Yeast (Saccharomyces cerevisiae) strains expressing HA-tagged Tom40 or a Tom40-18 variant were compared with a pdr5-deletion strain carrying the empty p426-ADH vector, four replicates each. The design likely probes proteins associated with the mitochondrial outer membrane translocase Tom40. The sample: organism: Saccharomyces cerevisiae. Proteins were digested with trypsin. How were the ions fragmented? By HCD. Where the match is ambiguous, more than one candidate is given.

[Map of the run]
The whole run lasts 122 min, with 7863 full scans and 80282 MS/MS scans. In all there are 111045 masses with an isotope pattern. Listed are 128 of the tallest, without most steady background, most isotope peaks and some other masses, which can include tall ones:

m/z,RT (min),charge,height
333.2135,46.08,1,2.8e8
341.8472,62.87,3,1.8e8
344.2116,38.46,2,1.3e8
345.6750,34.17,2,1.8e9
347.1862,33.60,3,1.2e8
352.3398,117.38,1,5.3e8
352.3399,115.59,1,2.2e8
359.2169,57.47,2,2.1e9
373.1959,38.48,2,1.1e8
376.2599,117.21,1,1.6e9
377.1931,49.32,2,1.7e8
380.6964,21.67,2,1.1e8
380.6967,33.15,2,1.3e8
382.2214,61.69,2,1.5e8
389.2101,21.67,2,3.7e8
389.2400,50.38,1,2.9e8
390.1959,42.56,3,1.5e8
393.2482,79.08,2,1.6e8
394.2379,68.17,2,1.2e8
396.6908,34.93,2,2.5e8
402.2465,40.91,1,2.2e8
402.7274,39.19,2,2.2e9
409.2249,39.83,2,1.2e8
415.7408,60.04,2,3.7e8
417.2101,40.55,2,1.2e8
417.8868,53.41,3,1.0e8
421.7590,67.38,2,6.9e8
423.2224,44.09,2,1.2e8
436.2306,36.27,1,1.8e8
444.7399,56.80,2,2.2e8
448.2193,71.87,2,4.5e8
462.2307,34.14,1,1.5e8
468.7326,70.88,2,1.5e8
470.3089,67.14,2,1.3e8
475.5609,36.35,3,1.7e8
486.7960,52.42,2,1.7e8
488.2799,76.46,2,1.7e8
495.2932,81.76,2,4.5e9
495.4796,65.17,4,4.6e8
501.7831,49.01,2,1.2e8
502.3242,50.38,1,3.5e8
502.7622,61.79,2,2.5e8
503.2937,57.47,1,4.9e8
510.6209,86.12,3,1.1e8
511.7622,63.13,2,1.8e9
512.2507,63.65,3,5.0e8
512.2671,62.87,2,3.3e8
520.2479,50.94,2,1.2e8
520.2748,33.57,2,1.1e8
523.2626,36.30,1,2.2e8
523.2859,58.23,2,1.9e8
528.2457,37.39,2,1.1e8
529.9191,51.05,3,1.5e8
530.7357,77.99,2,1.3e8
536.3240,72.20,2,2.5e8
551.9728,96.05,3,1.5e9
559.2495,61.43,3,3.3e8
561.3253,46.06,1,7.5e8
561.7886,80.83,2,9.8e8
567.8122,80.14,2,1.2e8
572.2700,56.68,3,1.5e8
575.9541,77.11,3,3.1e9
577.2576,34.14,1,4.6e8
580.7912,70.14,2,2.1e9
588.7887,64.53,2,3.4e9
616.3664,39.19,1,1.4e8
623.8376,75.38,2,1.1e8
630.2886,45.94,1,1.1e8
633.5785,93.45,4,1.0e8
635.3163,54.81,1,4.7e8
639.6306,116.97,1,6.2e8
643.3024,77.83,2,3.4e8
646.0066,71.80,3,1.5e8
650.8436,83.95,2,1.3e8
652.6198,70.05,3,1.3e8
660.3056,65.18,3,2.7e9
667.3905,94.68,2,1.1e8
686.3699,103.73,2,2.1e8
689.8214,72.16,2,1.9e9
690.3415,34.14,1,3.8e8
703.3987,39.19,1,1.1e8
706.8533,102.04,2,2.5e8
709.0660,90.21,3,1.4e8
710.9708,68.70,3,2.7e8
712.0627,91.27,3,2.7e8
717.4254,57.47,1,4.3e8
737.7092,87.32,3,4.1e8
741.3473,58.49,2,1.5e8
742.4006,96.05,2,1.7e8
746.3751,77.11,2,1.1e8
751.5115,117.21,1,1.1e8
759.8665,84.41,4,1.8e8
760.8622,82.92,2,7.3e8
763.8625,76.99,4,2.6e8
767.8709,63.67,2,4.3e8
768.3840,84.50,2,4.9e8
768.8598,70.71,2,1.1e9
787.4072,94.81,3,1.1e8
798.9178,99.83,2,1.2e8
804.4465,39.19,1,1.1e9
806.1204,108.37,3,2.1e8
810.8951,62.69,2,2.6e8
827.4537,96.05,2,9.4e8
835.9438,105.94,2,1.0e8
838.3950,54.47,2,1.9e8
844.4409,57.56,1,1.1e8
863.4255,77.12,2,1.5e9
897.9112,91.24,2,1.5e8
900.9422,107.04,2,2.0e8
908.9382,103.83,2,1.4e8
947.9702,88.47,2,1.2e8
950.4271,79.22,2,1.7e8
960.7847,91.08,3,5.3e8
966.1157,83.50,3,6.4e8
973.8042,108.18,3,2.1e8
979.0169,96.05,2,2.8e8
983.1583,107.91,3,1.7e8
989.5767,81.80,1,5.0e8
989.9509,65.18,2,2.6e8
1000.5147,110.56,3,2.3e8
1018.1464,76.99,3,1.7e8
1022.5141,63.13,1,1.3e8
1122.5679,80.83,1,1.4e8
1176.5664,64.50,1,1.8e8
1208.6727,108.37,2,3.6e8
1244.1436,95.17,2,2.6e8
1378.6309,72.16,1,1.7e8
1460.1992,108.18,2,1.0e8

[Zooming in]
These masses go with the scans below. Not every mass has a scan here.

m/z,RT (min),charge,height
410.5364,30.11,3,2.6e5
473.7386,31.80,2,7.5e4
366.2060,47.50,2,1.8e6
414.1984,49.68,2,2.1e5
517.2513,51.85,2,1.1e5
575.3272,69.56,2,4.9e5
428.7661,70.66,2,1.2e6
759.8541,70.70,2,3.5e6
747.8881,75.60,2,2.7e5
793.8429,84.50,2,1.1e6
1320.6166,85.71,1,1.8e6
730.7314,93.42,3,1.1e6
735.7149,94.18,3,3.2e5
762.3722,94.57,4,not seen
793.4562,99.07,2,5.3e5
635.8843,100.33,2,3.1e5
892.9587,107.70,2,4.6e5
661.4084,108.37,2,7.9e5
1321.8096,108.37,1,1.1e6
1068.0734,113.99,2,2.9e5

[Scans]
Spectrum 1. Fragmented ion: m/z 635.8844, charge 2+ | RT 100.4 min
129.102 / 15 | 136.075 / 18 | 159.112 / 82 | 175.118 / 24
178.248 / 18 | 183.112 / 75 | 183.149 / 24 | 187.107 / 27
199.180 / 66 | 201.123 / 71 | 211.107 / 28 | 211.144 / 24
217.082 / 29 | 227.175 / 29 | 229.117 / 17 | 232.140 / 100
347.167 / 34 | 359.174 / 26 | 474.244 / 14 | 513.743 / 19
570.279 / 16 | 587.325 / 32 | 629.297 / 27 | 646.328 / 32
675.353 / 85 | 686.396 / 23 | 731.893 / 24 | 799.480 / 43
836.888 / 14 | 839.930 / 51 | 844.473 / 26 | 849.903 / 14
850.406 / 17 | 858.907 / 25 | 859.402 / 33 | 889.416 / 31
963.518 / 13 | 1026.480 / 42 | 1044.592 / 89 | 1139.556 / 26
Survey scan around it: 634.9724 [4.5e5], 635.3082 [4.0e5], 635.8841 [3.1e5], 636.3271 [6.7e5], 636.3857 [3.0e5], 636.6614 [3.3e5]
Putative peptide: ILSLNVELELK
Estimated confidence: possible
Fragment ions: y1-H2O+ 129.102; a2+ 199.180; b2+ 227.175; y7+ 844.473; y9+ 1044.592

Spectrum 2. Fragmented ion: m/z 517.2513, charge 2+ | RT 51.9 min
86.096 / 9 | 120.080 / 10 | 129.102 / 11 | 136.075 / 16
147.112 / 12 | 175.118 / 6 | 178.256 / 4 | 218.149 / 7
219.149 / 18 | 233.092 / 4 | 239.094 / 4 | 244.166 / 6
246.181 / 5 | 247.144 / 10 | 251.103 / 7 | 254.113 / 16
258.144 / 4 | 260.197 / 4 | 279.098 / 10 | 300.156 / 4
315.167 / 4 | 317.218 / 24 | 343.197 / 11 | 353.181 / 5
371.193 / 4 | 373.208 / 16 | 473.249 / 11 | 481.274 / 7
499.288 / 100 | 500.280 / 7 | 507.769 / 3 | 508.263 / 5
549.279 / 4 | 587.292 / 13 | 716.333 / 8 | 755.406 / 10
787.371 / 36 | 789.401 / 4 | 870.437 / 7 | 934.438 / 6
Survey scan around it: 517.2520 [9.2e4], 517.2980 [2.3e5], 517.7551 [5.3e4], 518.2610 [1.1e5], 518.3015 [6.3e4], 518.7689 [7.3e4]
Putative peptide: YDAESIAHK
Estimated confidence: probable
Fragment ions: immonium L/I 86.096; y1-H2O+ 129.102; immonium Y 136.075; y1+ 147.112; a2+ 251.103; b2+ 279.098; y7+ 755.406; y8+ 870.437
Probable co-eluting peptide: VFAENPNSR, charge 2, m/z 517.26; its peaks: y1+ 175.118; b2+ 247.144; y4+ 473.249; y5+ 587.292; y6+ 716.333; y7+ 787.371; y8+ 934.438

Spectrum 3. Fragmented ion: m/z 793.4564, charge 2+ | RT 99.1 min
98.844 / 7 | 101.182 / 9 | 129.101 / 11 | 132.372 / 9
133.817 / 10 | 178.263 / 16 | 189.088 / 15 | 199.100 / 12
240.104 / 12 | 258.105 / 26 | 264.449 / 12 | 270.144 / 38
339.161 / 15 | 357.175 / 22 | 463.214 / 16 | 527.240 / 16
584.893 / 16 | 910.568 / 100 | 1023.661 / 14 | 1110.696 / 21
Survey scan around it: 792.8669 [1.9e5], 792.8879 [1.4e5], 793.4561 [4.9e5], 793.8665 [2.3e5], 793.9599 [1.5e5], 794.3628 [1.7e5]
Putative peptide: STVSTSIPILEITPK
Estimated confidence: probable
Fragment ions: y1-H2O+ 129.101; b2+ 189.088; b3-H2O+ 270.144; b4-H2O+ 357.175; y8+ 910.568; y9+ 1023.661; y10+ 1110.696

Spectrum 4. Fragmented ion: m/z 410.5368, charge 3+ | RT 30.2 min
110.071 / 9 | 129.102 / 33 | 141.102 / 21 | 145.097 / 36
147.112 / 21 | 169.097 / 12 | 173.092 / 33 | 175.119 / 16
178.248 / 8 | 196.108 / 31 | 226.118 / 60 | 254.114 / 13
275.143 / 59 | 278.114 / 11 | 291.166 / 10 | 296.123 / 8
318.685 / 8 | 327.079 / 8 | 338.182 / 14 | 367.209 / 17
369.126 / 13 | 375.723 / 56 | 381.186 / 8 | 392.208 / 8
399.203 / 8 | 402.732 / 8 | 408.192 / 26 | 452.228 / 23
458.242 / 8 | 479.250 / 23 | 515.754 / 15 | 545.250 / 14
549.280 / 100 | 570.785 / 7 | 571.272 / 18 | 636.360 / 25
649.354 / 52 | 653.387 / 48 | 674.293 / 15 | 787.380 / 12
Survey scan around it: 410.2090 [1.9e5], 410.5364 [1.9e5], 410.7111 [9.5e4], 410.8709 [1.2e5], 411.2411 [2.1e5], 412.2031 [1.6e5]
Putative peptide: AQDKLEHC[+71.0371]SK
Estimated confidence: probable
Fragment ions: immonium H 110.071; y1-H2O+ 129.102; y1+ 147.112; y3+ 408.192; y7++ 458.242; y8++ 515.754; y4+ 545.250; y9-NH3++ 571.272; y5+ 674.293; y6+ 787.380

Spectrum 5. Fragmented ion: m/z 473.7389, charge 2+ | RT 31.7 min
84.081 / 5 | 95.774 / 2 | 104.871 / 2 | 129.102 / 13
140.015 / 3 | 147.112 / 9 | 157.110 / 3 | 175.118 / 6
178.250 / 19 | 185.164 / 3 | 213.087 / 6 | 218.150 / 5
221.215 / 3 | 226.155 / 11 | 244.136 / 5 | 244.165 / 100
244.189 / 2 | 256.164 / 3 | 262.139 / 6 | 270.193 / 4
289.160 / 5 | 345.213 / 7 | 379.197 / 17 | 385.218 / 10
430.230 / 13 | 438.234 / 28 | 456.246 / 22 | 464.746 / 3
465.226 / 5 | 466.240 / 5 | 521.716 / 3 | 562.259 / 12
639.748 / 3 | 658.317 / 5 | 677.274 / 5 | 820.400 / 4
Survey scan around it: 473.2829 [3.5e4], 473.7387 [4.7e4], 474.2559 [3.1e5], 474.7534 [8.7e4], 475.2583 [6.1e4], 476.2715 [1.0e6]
Putative peptide: RLN(+0.98)GSENR
Estimated confidence: possible
Fragment ions: y1-H2O+ 157.110; y1+ 175.118; b2+ 270.193; y2+ 289.160; b3+ 385.218; prec-NH3++ 465.226; y5+ 562.259; b6+ 658.317; y6+ 677.274

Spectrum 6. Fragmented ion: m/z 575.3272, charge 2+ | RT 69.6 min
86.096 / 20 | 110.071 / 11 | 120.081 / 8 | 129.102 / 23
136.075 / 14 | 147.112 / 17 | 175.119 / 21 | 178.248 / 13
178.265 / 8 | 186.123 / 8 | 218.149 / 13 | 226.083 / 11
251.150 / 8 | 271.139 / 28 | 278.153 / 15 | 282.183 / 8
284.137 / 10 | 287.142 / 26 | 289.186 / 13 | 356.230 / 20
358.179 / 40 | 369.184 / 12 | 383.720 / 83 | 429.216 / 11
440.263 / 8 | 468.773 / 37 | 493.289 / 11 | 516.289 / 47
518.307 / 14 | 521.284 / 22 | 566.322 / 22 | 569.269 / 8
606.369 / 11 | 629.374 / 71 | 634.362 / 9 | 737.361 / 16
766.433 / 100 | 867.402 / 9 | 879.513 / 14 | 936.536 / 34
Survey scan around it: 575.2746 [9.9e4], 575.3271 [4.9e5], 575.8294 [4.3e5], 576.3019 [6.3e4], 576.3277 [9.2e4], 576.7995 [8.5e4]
Putative peptide: GGVGLHINNIR
Estimated confidence: confident
Fragment ions: immonium L/I 86.096; immonium H 110.071; y1+ 175.119; a3+ 186.123; LH internal 251.150; b4+ 271.139; y6++ 383.720; y7++ 440.263; y8++ 468.773; a6+ 493.289; y4+ 516.289; y9++ 518.307; b6+ 521.284; prec-H2O++ 566.322; a7+ 606.369; y5+ 629.374; b7+ 634.362; y6+ 766.433; y7+ 879.513; y8+ 936.536

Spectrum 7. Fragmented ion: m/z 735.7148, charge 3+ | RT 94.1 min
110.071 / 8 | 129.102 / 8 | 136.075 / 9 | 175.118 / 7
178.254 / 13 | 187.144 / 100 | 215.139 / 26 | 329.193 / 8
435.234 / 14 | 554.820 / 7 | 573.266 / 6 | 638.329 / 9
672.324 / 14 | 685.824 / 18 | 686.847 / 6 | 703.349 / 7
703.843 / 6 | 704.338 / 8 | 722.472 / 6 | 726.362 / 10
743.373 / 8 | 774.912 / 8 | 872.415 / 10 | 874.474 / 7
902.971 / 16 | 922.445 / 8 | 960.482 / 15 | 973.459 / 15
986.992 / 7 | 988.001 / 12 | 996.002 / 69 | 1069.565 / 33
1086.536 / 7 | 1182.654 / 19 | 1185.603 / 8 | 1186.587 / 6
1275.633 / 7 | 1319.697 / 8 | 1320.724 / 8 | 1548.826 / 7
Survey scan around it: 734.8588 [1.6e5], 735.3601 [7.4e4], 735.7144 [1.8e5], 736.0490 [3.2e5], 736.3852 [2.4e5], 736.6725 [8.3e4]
Putative peptide: TIADGAQTQHLGEYTFAIIR
Estimated confidence: probable
Fragment ions: immonium H 110.071; immonium Y 136.075; y1+ 175.118; a2+ 187.144; b2+ 215.139; y13++ 774.912; y16++ 902.971; y17++ 960.482; y18-H2O++ 986.992; y18++ 996.002; y9+ 1069.565; y10+ 1182.654; y11+ 1319.697; y13+ 1548.826

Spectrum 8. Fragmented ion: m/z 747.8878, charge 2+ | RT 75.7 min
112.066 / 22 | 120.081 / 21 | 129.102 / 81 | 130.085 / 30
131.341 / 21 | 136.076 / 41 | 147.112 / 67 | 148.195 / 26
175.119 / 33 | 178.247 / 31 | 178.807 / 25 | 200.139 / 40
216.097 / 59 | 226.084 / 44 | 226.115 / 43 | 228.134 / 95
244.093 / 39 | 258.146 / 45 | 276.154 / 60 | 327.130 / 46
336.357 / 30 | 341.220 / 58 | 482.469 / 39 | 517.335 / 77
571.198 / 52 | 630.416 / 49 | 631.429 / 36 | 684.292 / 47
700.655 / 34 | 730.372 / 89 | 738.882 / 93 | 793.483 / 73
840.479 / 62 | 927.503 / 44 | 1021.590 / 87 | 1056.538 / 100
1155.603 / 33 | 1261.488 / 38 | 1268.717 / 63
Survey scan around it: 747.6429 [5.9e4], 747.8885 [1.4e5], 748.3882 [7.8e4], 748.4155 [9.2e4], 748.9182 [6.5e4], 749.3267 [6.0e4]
Putative peptide: ENTEDLYIKIEK
Estimated confidence: confident
Fragment ions: y1-H2O+ 129.102; y1-NH3+ 130.085; immonium Y 136.076; y1+ 147.112; a2+ 216.097; b2-H2O+ 226.084; b2+ 244.093; y2-H2O+ 258.146; y2+ 276.154; b3-H2O+ 327.130; y4+ 517.335; b5-H2O+ 571.198; y5+ 630.416; prec-H2O++ 738.882; y6+ 793.483; y8+ 1021.590

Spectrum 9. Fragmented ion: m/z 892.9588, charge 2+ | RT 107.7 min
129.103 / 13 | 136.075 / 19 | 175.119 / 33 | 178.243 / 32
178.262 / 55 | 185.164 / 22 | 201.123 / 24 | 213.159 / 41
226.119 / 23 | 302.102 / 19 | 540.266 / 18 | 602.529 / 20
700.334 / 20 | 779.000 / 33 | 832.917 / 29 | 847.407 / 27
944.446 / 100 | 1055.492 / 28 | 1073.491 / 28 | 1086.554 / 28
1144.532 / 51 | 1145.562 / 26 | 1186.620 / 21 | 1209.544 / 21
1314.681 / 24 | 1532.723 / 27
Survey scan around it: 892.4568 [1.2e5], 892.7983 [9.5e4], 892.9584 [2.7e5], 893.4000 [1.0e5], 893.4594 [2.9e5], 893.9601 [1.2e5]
Putative peptide: VLLDSLAEPFFENYK
Estimated confidence: probable
Fragment ions: y1-H2O+ 129.103; immonium Y 136.075; a2+ 185.164; SL internal 201.123; b2+ 213.159; y5+ 700.334; y6+ 847.407; y7+ 944.446; y8-H2O+ 1055.492; y8+ 1073.491; y9+ 1144.532

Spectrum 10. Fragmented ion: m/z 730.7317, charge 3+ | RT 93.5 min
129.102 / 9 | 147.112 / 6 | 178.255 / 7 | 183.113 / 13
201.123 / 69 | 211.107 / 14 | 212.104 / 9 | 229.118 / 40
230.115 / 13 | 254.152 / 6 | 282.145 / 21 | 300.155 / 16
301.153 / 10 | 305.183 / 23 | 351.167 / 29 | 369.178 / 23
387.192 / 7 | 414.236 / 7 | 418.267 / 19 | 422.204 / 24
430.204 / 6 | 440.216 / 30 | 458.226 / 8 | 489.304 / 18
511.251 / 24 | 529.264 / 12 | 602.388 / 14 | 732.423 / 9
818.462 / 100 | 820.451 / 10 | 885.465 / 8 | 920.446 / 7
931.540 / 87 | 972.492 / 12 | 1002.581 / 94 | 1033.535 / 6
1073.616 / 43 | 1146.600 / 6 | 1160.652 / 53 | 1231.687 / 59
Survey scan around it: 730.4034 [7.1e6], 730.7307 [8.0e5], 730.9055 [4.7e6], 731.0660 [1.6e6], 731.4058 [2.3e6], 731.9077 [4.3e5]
Putative peptide: ALKEFEGGVIIITHSAEFTK
Estimated confidence: possible
Fragment ions: y1-H2O+ 129.102; y1+ 147.112; y8+ 920.446; y9+ 1033.535; y10+ 1146.600
Probable co-eluting peptide: EVASAALSELALGTK, charge 2, m/z 730.40; its peaks: b2+ 229.118; b3+ 300.155; y3+ 305.183; y4+ 418.267; b5+ 458.226; y5+ 489.304; b6+ 529.264; y6+ 602.388; y8+ 818.462; y9+ 931.540; y10+ 1002.581; y11+ 1073.616; y12+ 1160.652; y13+ 1231.687

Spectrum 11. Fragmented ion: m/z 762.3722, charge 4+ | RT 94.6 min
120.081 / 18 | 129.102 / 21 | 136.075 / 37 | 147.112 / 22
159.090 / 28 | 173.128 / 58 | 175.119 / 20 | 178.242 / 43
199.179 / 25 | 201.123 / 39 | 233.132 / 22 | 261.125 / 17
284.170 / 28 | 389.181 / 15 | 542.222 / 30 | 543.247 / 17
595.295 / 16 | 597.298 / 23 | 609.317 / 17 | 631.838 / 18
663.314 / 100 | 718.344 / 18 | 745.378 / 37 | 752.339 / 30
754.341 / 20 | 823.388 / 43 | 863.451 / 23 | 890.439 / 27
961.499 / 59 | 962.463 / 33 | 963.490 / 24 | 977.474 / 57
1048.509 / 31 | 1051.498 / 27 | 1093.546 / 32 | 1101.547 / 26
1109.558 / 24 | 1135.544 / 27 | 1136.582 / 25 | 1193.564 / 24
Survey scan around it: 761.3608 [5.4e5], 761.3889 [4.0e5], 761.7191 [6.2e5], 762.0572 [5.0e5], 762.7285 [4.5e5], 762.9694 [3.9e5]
Putative peptide: C[+71.0371]QNSKLEAAVTQAEQQGEVALNDARC[+71.0371]K
Estimated confidence: probable
Fragment ions: y1-H2O+ 129.102; y1+ 147.112; y6++ 389.181; y10++ 595.295; y5+ 663.314; y7+ 890.439; y19++ 1051.498; b21++ 1135.544

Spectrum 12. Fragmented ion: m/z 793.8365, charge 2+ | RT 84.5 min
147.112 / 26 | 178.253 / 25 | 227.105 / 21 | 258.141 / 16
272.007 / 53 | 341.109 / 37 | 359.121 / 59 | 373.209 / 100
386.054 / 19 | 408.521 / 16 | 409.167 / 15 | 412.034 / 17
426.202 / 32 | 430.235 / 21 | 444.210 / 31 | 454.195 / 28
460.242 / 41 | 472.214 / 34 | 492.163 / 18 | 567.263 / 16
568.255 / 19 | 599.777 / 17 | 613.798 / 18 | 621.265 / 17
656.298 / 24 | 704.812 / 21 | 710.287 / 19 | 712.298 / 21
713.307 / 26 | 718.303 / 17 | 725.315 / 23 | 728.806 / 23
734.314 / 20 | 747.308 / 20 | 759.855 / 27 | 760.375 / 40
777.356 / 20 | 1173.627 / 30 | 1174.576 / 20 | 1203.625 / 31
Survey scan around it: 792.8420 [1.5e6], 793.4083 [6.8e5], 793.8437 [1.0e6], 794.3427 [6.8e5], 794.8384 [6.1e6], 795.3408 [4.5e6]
Putative peptide: unknown

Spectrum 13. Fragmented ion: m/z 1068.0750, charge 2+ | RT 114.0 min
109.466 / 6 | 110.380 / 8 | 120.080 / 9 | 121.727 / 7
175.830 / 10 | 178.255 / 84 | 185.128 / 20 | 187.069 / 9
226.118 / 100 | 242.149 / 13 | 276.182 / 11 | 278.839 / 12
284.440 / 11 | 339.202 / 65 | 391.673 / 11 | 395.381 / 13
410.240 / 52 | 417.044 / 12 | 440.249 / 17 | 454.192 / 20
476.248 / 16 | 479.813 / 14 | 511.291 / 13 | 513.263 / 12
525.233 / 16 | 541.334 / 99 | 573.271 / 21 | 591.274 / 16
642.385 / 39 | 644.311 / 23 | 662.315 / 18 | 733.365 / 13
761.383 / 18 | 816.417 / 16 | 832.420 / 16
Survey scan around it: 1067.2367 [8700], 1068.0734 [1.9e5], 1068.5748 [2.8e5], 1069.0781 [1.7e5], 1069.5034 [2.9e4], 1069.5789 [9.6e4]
Putative peptide: GEFTGVAVASFLQSVTPQLAL
Estimated confidence: probable
Fragment ions: immonium F 120.080; y2-H2O+ 185.128; b2+ 187.069; AVA internal 242.149; PQL internal 339.202; PQLA internal 410.240; TPQL internal 440.249; SFLQ internal 476.248; y5+ 541.334; b6-H2O+ 573.271; b6+ 591.274; y6+ 642.385; b7+ 662.315; b8+ 761.383; b9+ 832.420

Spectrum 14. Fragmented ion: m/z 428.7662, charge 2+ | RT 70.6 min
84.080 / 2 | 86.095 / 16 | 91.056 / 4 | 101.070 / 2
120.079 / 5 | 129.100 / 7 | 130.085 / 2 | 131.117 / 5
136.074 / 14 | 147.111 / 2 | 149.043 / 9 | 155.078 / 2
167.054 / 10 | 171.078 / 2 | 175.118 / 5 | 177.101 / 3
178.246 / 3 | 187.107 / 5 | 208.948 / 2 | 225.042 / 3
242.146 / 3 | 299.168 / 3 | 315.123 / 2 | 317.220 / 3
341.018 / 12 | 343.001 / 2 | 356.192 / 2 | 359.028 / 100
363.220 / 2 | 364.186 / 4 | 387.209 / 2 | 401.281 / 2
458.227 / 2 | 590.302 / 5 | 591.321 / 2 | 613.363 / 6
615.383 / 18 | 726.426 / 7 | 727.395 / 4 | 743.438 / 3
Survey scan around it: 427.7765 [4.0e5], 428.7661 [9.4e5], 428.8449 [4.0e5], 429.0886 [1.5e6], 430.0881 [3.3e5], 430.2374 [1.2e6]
Putative peptide: LQGLQGLK
Estimated confidence: confident
Fragment ions: immonium K-NH3 84.080; immonium L/I 86.095; immonium Q 101.070; y1-H2O+ 129.100; y1-NH3+ 130.085; y1+ 147.111; b2+ 242.146; b3+ 299.168; y3+ 317.220; y6+ 615.383; y7-NH3+ 726.426; y7+ 743.438

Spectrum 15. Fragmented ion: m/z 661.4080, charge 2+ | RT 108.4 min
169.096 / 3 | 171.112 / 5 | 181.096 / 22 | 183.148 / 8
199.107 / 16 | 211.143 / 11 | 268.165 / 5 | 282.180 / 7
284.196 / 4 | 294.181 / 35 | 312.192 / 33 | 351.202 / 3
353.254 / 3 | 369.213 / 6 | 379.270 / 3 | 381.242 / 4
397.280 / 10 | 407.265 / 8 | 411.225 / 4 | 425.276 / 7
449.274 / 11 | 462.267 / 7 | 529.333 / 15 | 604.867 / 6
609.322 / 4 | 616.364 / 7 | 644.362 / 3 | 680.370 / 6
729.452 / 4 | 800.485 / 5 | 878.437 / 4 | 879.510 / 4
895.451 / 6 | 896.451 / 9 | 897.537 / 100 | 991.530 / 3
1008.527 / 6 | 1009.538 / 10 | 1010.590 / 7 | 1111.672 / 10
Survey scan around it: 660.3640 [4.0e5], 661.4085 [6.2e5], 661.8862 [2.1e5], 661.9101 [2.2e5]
Putative peptide: IPTIPALSPLTAK
Estimated confidence: confident
Fragment ions: PA internal 169.096; PT-CO internal 171.112; PT-H2O internal 181.096; a2+ 183.148; PT internal 199.107; b2+ 211.143; IPA internal 282.180; a3+ 284.196; b3-H2O+ 294.181; b3+ 312.192; PALS internal 369.213; a4+ 397.280; b4-H2O+ 407.265; b4+ 425.276; y9++ 449.274; y5+ 529.333; y12++ 604.867; y6+ 616.364; y7+ 729.452; y8+ 800.485; y9+ 897.537; y11+ 1111.672

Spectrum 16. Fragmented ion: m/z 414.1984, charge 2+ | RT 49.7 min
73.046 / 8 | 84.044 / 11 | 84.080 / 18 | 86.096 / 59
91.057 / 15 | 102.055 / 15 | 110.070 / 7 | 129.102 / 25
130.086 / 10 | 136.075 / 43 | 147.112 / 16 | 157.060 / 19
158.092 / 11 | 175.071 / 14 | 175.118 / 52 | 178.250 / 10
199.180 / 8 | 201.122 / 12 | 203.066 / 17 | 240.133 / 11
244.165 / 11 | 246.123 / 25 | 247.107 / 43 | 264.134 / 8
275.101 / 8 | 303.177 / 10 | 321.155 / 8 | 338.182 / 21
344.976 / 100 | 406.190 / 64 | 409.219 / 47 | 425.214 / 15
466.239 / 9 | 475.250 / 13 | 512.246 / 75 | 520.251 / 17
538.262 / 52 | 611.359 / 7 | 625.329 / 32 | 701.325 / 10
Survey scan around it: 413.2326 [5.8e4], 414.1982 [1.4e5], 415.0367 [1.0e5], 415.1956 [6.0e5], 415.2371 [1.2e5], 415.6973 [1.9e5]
Putative peptide: SDISYSR
Estimated confidence: possible
Fragment ions: immonium L/I 86.096; immonium Y 136.075; y1-NH3+ 158.092; a2+ 175.071; y1+ 175.118; b2+ 203.066; y3+ 425.214; y4+ 512.246; y5+ 625.329

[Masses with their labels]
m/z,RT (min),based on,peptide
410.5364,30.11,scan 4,AQDKLEHC[+71.0371]SK
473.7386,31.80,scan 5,RLN(+0.98)GSENR (uncertain)
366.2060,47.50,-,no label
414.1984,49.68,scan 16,SDISYSR (uncertain)
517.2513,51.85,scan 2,YDAESIAHK
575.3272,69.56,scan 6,GGVGLHINNIR
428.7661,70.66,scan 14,LQGLQGLK
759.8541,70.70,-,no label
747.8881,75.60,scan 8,ENTEDLYIKIEK
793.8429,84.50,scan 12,no label
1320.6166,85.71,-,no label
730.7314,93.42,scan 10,ALKEFEGGVIIITHSAEFTK (uncertain)
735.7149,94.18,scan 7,TIADGAQTQHLGEYTFAIIR
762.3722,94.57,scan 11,C[+71.0371]QNSKLEAAVTQAEQQGEVALNDARC[+71.0371]K
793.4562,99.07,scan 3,STVSTSIPILEITPK
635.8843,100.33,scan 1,ILSLNVELELK (uncertain)
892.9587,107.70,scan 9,VLLDSLAEPFFENYK
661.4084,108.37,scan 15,IPTIPALSPLTAK
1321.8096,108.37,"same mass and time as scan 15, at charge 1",IPTIPALSPLTAK
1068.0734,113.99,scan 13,GEFTGVAVASFLQSVTPQLAL